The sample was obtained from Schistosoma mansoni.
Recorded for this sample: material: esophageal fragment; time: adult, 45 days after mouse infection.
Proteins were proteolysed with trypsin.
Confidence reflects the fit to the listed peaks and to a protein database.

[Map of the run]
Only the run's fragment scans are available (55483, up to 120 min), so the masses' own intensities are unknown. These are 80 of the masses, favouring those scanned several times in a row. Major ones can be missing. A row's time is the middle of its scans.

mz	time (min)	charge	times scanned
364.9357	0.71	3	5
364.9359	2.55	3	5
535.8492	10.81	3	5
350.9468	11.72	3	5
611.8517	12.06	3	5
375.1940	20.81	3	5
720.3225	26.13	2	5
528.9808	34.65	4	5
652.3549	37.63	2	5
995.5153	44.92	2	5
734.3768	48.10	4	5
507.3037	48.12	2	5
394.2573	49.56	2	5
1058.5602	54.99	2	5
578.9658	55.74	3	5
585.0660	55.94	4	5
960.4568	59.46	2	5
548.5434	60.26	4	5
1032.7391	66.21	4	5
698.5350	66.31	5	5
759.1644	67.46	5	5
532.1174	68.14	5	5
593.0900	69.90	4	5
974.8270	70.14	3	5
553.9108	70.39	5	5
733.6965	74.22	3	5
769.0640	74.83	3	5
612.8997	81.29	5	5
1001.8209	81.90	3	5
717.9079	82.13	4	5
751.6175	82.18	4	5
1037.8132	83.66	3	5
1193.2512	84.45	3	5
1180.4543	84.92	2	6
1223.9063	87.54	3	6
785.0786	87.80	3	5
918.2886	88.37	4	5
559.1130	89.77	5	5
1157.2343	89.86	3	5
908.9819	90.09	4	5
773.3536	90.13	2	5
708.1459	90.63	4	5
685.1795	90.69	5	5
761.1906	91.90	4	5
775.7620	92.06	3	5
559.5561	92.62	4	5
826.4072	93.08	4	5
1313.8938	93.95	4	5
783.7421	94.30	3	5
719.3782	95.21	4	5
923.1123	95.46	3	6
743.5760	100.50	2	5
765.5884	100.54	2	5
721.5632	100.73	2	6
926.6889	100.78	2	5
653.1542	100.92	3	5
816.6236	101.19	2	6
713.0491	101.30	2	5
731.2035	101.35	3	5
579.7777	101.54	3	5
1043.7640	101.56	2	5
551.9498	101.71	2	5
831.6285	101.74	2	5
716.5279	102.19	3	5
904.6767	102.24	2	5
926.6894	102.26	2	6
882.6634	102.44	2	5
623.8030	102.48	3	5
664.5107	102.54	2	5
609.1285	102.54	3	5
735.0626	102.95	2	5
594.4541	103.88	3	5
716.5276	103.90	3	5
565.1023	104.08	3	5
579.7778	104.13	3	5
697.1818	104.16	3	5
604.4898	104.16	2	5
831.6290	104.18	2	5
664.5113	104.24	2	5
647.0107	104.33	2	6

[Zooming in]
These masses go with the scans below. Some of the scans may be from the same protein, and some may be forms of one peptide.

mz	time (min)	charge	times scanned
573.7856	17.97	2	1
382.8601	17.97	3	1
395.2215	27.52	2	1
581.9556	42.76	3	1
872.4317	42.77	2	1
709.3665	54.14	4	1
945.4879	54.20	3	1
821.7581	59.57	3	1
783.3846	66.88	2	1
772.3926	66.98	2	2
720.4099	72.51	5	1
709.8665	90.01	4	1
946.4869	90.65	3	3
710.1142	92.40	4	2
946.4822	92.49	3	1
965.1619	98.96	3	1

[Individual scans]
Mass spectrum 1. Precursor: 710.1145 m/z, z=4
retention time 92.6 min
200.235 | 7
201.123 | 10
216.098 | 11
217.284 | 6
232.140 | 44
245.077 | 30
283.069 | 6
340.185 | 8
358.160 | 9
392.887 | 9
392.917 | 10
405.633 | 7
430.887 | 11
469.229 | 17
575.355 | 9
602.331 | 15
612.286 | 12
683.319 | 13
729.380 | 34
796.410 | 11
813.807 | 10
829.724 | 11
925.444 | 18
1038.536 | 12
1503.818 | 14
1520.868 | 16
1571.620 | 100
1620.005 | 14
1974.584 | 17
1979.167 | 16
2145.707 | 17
Likeliest peptide: PIEELFVQSIDELASQIELAHQN[+0.9840]GR
Match confidence: probable
Other contenders: none
Assigned peaks:
y2 232.140
y5 612.286
y6 683.319
y7 796.410
y8 925.444
y9 1038.536
b3 340.185
b4 469.229
b6 729.380
int IDE 358.160

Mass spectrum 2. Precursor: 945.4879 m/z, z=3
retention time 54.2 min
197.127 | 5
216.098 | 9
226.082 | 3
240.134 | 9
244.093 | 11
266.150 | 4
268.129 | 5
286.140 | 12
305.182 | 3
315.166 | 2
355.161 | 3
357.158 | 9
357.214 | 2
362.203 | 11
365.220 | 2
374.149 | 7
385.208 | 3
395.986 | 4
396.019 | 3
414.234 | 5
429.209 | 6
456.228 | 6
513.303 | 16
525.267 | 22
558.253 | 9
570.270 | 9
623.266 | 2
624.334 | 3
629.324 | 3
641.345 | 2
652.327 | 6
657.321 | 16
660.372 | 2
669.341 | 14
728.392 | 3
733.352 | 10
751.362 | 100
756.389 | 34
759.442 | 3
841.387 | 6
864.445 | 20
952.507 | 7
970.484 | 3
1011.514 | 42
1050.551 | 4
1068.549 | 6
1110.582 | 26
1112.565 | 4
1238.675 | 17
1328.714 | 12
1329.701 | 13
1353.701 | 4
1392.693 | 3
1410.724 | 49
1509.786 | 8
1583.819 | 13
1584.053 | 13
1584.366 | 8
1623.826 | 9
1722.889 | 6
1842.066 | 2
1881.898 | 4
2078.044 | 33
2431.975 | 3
Likeliest peptide: NEKGEVVPVC[+57.0215]VNVGDKVFLPEYGGTK
Match confidence: secure
Other contenders: none
Assigned peaks:
y3 305.182
y4 362.203
y5 525.267
y7 751.362
y8 864.445
y9 1011.514
y10 1110.582
y11 1238.675
y12 1353.701
y13 1410.724
y14 1509.786
y15 1623.826
b2 244.093
b4 429.209
b5 558.253
b6 657.321
b7 756.389
b9 952.507
y7-H2O 733.352
b2-H2O 226.082
b3-NH3 355.161
a2 216.098
a6 629.324
a7 728.392
int VP 197.127
int GEV-H2O 268.129
int GEV 286.140
int EKG 315.166
int PVC[+57.0215] 357.158
int C[+57.0215]VN 374.149
int GEVV 385.208
int KGEV 414.234
int VPVC[+57.0215] 456.228
int PVC[+57.0215]VN 570.270
int PVC[+57.0215]VNV 669.341

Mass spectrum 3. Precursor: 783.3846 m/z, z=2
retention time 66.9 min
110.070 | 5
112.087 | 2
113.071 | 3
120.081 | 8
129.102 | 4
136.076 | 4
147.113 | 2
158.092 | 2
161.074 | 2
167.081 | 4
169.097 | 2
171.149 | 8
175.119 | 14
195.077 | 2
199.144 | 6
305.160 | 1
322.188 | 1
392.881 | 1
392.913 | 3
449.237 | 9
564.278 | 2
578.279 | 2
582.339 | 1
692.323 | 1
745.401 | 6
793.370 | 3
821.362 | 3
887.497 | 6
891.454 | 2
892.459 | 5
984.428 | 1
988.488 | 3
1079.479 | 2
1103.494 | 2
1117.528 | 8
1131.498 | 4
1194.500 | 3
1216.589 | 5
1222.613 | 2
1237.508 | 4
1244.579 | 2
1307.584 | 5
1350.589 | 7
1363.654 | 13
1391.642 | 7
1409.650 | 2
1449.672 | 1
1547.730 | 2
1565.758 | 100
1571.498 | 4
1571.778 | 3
Likeliest peptide: VVLDENEYFLFR and a sodium ion in place of a proton (+21.982 Da), position not fixed by the fragments
Match confidence: probable
Other contenders: none
Assigned peaks:
y1 175.119
y2 322.188
y4 582.339
y5 745.401
y7 988.488
y8 1117.528
b2 199.144
b4 449.237
b5 578.279
b6 692.323
b7 821.362
b8 984.428
b9 1131.498
b10 1244.579
b11 1391.642
y1-NH3 158.092
y2-NH3 305.160
y9-NH3 1237.508
y10-NH3 1350.589
y11-NH3 1449.672
a2 171.149
a7 793.370
a9 1103.494
a10 1216.589
a11 1363.654
precursor 1565.758
immonium R-NH3 112.087
immonium F 120.081
immonium Y 136.076

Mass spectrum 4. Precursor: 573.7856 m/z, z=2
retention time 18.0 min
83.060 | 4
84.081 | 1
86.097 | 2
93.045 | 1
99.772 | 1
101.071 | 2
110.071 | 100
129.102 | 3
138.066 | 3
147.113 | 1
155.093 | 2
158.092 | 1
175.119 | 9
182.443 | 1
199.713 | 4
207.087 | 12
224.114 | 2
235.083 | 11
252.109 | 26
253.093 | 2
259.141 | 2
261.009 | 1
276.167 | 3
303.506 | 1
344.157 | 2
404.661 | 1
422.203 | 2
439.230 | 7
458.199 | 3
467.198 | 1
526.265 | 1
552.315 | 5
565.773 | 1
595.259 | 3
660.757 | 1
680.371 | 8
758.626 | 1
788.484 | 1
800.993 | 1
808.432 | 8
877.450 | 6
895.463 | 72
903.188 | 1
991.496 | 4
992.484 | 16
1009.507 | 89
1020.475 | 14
Likeliest peptide: HNSQQIYTR
Match confidence: secure
Other contenders: none
Assigned peaks:
y1 175.119
y2 276.167
y3 439.230
y4 552.315
y5 680.371
y6 808.432
y7 895.463
y8 1009.507
b2 252.109
b4 467.198
b5 595.259
y1-NH3 158.092
y2-NH3 259.141
y3-NH3 422.203
y7-H2O 877.450
y8-H2O 991.496
y8-NH3 992.484
b2-NH3 235.083
a2 224.114
int SQQ 344.157
int NSQQ 458.199
immonium L/I 86.097
immonium Q 101.071
immonium H 110.071

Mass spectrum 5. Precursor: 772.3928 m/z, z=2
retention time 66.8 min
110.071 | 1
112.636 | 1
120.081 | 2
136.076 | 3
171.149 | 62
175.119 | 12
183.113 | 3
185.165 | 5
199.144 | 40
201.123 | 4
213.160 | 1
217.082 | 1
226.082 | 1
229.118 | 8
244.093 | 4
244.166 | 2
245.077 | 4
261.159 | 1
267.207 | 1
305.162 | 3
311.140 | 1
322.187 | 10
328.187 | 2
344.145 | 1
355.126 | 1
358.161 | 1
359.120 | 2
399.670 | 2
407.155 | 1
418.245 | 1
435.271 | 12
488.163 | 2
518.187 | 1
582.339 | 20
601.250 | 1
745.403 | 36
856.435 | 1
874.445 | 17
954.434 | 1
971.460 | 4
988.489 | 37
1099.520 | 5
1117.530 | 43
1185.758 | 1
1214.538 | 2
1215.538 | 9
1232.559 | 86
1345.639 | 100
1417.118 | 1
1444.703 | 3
Compared with scan 3, the neutral mass is about 21.98 Da lighter. Shared peaks include scan 3's b2, y1, y2, y4, y5, y7 and y8.
Likeliest peptide: VVLDENEYFLFR
Match confidence: secure
Other contenders: none
Assigned peaks:
y1 175.119
y2 322.187
y3 435.271
y4 582.339
y5 745.403
y6 874.445
y7 988.489
y8 1117.530
y9 1232.559
y10 1345.639
y11 1444.703
b2 199.144
y2-NH3 305.162
y3-NH3 418.245
y6-H2O 856.435
y7-NH3 971.460
y8-H2O 1099.520
y9-H2O 1214.538
y9-NH3 1215.538
a2 171.149
int VL-CO 185.165
int LD-CO 201.123
int VL 213.160
int DE-CO 217.082
int EN-H2O 226.082
int LD 229.118
int EN 244.093
int DE 245.077
int FL 261.159
int YF 311.140
int VLD 328.187
int LDE 358.161
int DEN 359.120
int NEY 407.155
int DENE 488.163
immonium F 120.081
immonium Y 136.076

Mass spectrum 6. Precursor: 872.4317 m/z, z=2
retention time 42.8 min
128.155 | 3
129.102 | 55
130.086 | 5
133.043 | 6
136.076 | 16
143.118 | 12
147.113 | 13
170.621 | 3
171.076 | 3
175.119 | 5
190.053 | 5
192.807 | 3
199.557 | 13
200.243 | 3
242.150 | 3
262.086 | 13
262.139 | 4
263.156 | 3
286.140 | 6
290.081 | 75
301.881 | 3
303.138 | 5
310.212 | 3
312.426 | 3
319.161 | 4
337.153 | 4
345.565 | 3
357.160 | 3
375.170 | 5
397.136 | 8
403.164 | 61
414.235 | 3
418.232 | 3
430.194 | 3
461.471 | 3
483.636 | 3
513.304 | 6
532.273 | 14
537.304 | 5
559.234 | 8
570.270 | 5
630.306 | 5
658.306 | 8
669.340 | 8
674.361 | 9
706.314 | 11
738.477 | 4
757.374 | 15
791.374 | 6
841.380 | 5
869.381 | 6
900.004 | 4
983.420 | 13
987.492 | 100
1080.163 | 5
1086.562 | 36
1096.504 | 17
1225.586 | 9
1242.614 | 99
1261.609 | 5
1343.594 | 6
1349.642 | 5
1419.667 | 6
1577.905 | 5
Likeliest peptide: N[+0.9840]EKGEVVPVC[+57.0215]VNVGDK
Match confidence: probable
Other contenders: none
Assigned peaks:
y1 147.113
y2 262.139
y3 319.161
y4 418.232
y5 532.273
y7 791.374
y9 987.492
y10 1086.562
b4 430.194
b5 559.234
b6 658.306
b7 757.374
y1-H2O 129.102
y1-NH3 130.086
b10-NH3 1096.504
a6 630.306
int GEV 286.140
int PVC[+57.0215] 357.160
int KGEV 414.235
int PVC[+57.0215]VN 570.270
int PVC[+57.0215]VNV 669.340
immonium C(cam) 133.043

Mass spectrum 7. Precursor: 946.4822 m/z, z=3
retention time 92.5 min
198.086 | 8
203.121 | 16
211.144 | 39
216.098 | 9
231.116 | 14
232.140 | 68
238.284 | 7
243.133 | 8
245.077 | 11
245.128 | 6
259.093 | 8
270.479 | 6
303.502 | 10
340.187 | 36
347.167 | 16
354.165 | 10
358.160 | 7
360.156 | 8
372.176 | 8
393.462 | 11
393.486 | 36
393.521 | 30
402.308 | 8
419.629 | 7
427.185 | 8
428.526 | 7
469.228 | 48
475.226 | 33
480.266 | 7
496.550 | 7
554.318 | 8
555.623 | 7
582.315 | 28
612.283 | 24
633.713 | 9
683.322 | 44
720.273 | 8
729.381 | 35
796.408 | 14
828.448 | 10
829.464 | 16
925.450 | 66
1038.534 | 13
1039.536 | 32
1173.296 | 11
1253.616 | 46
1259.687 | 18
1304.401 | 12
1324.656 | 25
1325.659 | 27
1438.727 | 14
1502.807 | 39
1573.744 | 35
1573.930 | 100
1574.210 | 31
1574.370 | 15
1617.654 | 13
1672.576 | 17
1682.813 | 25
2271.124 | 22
The same neutral mass as scan 1, at another charge and at about the same time. The peaks in common include that scan's b4, b6, y2, y5, y6, y7, y8 and y9.
Likeliest peptide: PIEELFVQSIDELASQIELAHQN[+0.9840]GR
Match confidence: secure
Other contenders: none
Assigned peaks:
y2 232.140
y3 347.167
y4 475.226
y5 612.283
y6 683.322
y7 796.408
y8 925.450
y9 1038.534
y11 1253.616
y12 1324.656
b2 211.144
b3 340.187
b4 469.228
b5 582.315
b6 729.381
b7 828.448
a5 554.318
int QS-H2O 198.086
int QS 216.098
int IE 243.133
int DE 245.077
int EE 259.093
int IEE-H2O 354.165
int IDE 358.160
int IEE 372.176
y12 13C 1325.659

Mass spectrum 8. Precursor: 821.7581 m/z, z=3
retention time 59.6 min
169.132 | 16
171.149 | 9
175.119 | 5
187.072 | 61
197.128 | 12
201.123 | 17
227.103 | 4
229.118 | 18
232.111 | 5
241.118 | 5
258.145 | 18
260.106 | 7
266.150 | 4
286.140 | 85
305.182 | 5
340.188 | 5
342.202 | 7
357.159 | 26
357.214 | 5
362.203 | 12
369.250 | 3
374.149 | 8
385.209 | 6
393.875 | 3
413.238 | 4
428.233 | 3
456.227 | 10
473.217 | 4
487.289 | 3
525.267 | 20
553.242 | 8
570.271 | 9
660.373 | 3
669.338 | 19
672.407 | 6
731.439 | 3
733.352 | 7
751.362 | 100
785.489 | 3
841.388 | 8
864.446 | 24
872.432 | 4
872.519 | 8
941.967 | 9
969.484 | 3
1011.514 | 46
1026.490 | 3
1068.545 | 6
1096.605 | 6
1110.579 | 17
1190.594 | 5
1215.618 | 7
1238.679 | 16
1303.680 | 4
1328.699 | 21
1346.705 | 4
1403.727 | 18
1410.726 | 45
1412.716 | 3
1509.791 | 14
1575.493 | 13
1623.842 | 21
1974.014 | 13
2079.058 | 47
Relative to scan 2, this peptide measures about 371.19 Da lighter. The peaks in common include that scan's y5, y7, y8, y9, y11, y13, y14 and y15. Shifted by that mass: that scan's b6 to 286.140 (b3 here), b7 to 385.209 (b4 here).
Likeliest peptide: GEVVPVC[+57.0215]VNVGDKVFLPEYGGTK
Match confidence: secure
Other contenders: none
Assigned peaks:
y3 305.182
y4 362.203
y5 525.267
y7 751.362
y8 864.446
y9 1011.514
y11 1238.679
y13 1410.726
y14 1509.791
y15 1623.842
y17++ 941.967
y19 2079.058
b2 187.072
b3 286.140
b4 385.209
y7-H2O 733.352
a3 258.145
a4 357.214
int VP-CO 169.132
int VP 197.128
int EV-CO 201.123
int PE 227.103
int EV 229.118
int VC[+57.0215]-CO 232.111
int VC[+57.0215] 260.106
int LPE 340.188
int PVC[+57.0215] 357.159
int C[+57.0215]VN 374.149
int VPVC[+57.0215] 456.227
int VC[+57.0215]VN 473.217
int PVC[+57.0215]VN 570.271
int PVC[+57.0215]VNV 669.338

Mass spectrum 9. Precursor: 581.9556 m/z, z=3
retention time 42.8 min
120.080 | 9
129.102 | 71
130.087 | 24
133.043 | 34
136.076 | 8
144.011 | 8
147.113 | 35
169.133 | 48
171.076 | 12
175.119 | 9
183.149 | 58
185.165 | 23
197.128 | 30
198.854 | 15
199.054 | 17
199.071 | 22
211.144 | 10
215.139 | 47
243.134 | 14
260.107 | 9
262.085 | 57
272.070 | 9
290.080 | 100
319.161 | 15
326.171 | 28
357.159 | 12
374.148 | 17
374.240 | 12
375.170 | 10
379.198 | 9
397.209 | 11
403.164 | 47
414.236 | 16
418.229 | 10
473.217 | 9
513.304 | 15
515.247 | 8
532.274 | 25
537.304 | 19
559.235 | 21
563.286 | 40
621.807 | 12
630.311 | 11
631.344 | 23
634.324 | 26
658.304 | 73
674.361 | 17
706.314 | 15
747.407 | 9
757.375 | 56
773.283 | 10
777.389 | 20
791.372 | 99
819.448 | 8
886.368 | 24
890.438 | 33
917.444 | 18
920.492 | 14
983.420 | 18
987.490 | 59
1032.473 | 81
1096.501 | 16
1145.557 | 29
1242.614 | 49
Same neutral mass as scan 6, at another charge and at about the same time. Shared peaks include scan 6's b6, b7, y1, y3, y4, y5, y7 and y9.
Likeliest peptide: N[+0.9840]EKGEVVPVC[+57.0215]VNVGDK
Match confidence: probable
Other contenders: none
Assigned peaks:
y1 147.113
y3 319.161
y4 418.229
y5 532.274
y6 631.344
y7 791.372
y8 890.438
y9 987.490
b5 559.235
b6 658.304
b7 757.375
y1-H2O 129.102
y1-NH3 130.087
y5-NH3 515.247
b10-NH3 1096.501
a6 630.311
int PVC[+57.0215] 357.159
int C[+57.0215]VN 374.148
int KGEV 414.236
int VC[+57.0215]VN 473.217
immonium C(cam) 133.043

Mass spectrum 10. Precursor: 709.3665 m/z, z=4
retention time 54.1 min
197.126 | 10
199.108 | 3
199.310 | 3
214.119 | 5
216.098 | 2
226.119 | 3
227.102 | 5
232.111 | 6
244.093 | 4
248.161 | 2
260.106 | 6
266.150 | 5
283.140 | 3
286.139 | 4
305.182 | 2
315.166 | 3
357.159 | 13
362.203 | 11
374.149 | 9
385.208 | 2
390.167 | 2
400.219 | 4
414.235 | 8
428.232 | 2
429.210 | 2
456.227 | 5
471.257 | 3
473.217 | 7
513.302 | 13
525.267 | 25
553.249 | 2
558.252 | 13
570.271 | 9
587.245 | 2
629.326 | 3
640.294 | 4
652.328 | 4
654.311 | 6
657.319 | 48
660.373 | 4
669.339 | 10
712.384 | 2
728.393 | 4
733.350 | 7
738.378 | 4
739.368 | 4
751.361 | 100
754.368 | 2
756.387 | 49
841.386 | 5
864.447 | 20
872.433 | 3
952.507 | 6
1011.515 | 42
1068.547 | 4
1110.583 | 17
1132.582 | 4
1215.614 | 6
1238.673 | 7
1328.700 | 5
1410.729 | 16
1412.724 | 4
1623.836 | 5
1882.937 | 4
Same neutral mass as scan 2, at another charge and at about the same time. Shared peaks include scan 2's y5, y7, y8, y9, y10, y11, y13 and y15.
Likeliest peptide: NEKGEVVPVC[+57.0215]VNVGDKVFLPEYGGTK
Match confidence: secure
Other contenders: none
Assigned peaks:
y2 248.161
y3 305.182
y4 362.203
y5 525.267
y6 654.311
y7 751.361
y8 864.447
y9 1011.515
y10 1110.583
y11 1238.673
y13 1410.729
y15 1623.836
y17 1882.937
b2 244.093
b4 429.210
b5 558.252
b6 657.319
b7 756.387
b9 952.507
y7-H2O 733.350
b6-NH3 640.294
b7-H2O 738.378
b7-NH3 739.368
a2 216.098
a6 629.326
a7 728.393
int PE-CO 199.108
int VN 214.119
int PE 227.102
int VC[+57.0215]-CO 232.111
int VC[+57.0215] 260.106
int GEV 286.139
int EKG 315.166
int PVC[+57.0215] 357.159
int C[+57.0215]VN 374.149
int GEVV 385.208
int PEY 390.167
int VGDK 400.219
int KGEV 414.235
int VPVC[+57.0215] 456.227
int VC[+57.0215]VN 473.217
int PVC[+57.0215]VN 570.271
int PVC[+57.0215]VNV 669.339

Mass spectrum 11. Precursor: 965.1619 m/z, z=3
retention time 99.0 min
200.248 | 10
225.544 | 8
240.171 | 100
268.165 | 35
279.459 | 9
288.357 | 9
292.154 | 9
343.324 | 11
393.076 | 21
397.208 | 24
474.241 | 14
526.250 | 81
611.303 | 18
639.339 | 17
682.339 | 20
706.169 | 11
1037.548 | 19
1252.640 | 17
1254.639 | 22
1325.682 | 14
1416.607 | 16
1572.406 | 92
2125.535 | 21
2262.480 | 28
Likeliest peptide: [+57.0215]-PIEELFVQSIDELASQIELAHQNGR
Match confidence: uncertain
Other contenders: none
Assigned peaks:
y4 474.241
y5 611.303
y6 682.339
y9 1037.548
y11 1252.640
b2 268.165
b3 397.208
b4 526.250
b5 639.339
a2 240.171

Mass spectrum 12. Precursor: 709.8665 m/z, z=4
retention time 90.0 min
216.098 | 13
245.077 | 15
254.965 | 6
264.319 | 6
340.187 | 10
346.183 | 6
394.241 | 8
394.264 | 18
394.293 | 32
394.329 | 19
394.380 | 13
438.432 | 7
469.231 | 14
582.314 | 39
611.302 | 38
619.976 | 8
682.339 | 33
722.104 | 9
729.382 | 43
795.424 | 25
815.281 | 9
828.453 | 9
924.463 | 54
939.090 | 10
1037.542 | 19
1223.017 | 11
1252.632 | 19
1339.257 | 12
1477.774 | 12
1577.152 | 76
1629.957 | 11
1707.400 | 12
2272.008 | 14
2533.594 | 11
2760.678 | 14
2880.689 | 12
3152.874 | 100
Relative to scan 7, the neutral mass is about 0.99 Da lighter. Shared peaks include that scan's b3, b4, b5, b6 and b7. Moved by the same mass: that scan's y3 to 346.183, y5 to 611.302, y6 to 682.339, y7 to 795.424, y8 to 924.463.
Likeliest peptide: PIEELFVQSIDELASQIELAHQNGR
Match confidence: secure
Other contenders: none
Assigned peaks:
y3 346.183
y5 611.302
y6 682.339
y7 795.424
y8 924.463
y9 1037.542
y11 1252.632
b3 340.187
b4 469.231
b5 582.314
b6 729.382
b7 828.453
int QS 216.098
int DE 245.077

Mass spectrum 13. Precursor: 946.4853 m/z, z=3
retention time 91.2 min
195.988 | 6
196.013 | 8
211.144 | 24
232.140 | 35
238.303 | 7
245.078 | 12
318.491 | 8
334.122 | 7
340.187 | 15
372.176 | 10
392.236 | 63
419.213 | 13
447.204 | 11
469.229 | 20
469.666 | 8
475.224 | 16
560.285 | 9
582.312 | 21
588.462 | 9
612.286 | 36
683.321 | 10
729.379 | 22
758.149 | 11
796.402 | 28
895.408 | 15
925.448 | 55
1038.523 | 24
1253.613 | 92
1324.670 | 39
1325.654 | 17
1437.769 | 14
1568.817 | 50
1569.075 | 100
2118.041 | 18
The same neutral mass as scan 1, in a different charge state. Shared peaks include scan 1's b4, b6, y2, y5, y6, y7, y8 and y9.
Likeliest peptide: PIEELFVQSIDELASQIELAHQN[+0.9840]GR
Match confidence: secure
Other contenders: none
Assigned peaks:
y2 232.140
y4 475.224
y5 612.286
y6 683.321
y7 796.402
y8 925.448
y9 1038.523
y11 1253.613
y12 1324.670
b2 211.144
b3 340.187
b4 469.229
b5 582.312
b6 729.379
int DE 245.078
int IEE 372.176

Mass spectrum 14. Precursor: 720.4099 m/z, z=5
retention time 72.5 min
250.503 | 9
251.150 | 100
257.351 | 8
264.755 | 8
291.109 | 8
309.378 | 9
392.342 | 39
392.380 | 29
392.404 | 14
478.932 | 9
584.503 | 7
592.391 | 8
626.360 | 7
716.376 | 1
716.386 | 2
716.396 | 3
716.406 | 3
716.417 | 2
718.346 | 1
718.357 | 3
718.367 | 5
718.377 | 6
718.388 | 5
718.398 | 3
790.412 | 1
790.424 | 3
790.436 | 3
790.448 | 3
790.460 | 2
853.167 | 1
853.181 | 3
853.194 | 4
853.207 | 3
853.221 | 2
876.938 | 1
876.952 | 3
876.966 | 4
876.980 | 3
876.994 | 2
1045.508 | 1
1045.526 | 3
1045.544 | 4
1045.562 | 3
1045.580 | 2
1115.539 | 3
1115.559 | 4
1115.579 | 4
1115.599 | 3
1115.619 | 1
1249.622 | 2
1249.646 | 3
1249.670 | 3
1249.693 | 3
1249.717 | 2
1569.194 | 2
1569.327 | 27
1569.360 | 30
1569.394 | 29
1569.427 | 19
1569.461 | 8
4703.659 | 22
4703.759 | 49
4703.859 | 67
Likeliest peptide: IHPLYQVKELPTLLSLSSLNGQTHIVNRLEGK
Match confidence: uncertain
Other contenders: none
Assigned peaks:
y6 716.406
y16++ 876.966
y28++ 1569.360
b2 251.150
b20-NH3++ 1115.619

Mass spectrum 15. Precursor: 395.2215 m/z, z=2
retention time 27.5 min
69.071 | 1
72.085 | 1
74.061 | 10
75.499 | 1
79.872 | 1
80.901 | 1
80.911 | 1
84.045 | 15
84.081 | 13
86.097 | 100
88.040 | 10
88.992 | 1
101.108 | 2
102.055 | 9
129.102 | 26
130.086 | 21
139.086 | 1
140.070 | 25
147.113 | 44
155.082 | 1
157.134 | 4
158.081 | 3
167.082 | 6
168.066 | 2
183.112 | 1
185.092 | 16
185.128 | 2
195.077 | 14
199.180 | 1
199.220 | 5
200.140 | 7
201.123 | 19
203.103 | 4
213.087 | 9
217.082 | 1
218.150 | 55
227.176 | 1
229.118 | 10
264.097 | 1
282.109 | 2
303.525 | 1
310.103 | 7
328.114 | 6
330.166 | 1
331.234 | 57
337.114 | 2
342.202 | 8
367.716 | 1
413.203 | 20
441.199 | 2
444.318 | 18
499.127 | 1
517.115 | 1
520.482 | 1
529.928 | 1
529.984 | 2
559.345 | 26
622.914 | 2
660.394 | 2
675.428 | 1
Likeliest peptide: ETDILAK
Match confidence: secure
Other contenders: none
Assigned peaks:
y1 147.113
y2 218.150
y3 331.234
y4 444.318
y5 559.345
y6 660.394
y1-H2O 129.102
y1-NH3 130.086
y2-H2O 200.140
y2-NH3 201.123
b2-H2O 213.087
b3-H2O 328.114
b4-H2O 441.199
a1 102.055
a2 203.103
int LA-CO 157.134
int LA 185.128
int IL-CO 199.180
int TD 217.082
int IL 227.176
int DI 229.118
int TDI 330.166
int DIL 342.202
immonium T 74.061
immonium E-H2O 84.045
immonium K-NH3 84.081
immonium L/I 86.097
immonium D 88.040
immonium K 101.108

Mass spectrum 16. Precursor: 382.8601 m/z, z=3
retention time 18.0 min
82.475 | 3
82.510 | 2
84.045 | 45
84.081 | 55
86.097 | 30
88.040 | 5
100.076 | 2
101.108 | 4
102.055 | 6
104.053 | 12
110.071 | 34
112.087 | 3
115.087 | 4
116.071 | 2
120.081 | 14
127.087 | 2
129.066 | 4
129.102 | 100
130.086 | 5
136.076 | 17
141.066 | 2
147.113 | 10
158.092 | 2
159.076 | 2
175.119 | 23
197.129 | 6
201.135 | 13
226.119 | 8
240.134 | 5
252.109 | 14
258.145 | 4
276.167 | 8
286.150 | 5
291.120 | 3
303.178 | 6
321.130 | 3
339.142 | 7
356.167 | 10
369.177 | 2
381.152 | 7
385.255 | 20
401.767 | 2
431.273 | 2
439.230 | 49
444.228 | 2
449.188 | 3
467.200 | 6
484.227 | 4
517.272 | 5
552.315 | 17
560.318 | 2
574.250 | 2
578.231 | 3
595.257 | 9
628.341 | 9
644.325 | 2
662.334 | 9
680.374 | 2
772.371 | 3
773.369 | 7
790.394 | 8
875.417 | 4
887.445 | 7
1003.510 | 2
The same neutral mass as scan 4, at another charge and at about the same time. Shared peaks include that scan's b2, b4, b5, y1, y2, y3, y4 and y5.
Likeliest peptide: HNSQQIYTR
Match confidence: secure
Other contenders: none
Assigned peaks:
y1 175.119
y2 276.167
y3 439.230
y4 552.315
y5 680.374
b2 252.109
b3 339.142
b4 467.200
b5 595.257
y1-NH3 158.092
b3-H2O 321.130
b4-H2O 449.188
b5-NH3 578.231
immonium Q-NH3 84.045
immonium L/I 86.097
immonium H 110.071
immonium R-NH3 112.087
immonium Y 136.076

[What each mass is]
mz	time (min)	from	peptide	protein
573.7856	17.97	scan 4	HNSQQIYTR	40S ribosomal protein S25 (A0A5K4EZD9)
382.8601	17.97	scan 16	HNSQQIYTR	40S ribosomal protein S25 (A0A5K4EZD9)
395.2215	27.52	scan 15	ETDILAK	10 kDa heat shock protein, mitochondrial (G4VML2)
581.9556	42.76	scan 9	N[+0.9840]EKGEVVPVC[+57.0215]VNVGDK	10 kDa heat shock protein, mitochondrial (G4VML2)
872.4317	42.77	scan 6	N[+0.9840]EKGEVVPVC[+57.0215]VNVGDK	10 kDa heat shock protein, mitochondrial (G4VML2)
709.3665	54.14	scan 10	NEKGEVVPVC[+57.0215]VNVGDKVFLPEYGGTK	10 kDa heat shock protein, mitochondrial (G4VML2)
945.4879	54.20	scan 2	NEKGEVVPVC[+57.0215]VNVGDKVFLPEYGGTK	10 kDa heat shock protein, mitochondrial (G4VML2)
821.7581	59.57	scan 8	GEVVPVC[+57.0215]VNVGDKVFLPEYGGTK	10 kDa heat shock protein, mitochondrial (G4VML2)
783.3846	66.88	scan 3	VVLDENEYFLFR and a sodium ion in place of a proton (+21.982 Da), position not fixed by the fragments	10 kDa heat shock protein, mitochondrial (G4VML2)
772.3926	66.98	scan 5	VVLDENEYFLFR	10 kDa heat shock protein, mitochondrial (G4VML2)
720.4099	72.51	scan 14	IHPLYQVKELPTLLSLSSLNGQTHIVNRLEGK (uncertain)	Thioredoxin domain-containing protein 17 (G4V5Q2), if the peptide is right
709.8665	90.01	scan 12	PIEELFVQSIDELASQIELAHQNGR	Thioredoxin domain-containing protein 17 (G4V5Q2)
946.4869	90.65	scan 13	PIEELFVQSIDELASQIELAHQN[+0.9840]GR	Thioredoxin domain-containing protein 17 (G4V5Q2)
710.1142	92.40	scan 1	PIEELFVQSIDELASQIELAHQN[+0.9840]GR	Thioredoxin domain-containing protein 17 (G4V5Q2)
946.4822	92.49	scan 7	PIEELFVQSIDELASQIELAHQN[+0.9840]GR	Thioredoxin domain-containing protein 17 (G4V5Q2)
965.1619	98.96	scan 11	[+57.0215]-PIEELFVQSIDELASQIELAHQNGR (only a guess)	Thioredoxin domain-containing protein 17 (G4V5Q2), if the peptide is right

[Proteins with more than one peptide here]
- Scans 2, 3, 5, 6, 8, 9, 10 and 15: 5 peptides of 10 kDa heat shock protein, mitochondrial (G4VML2). These scans cover residues 55-99 of its 102 residues.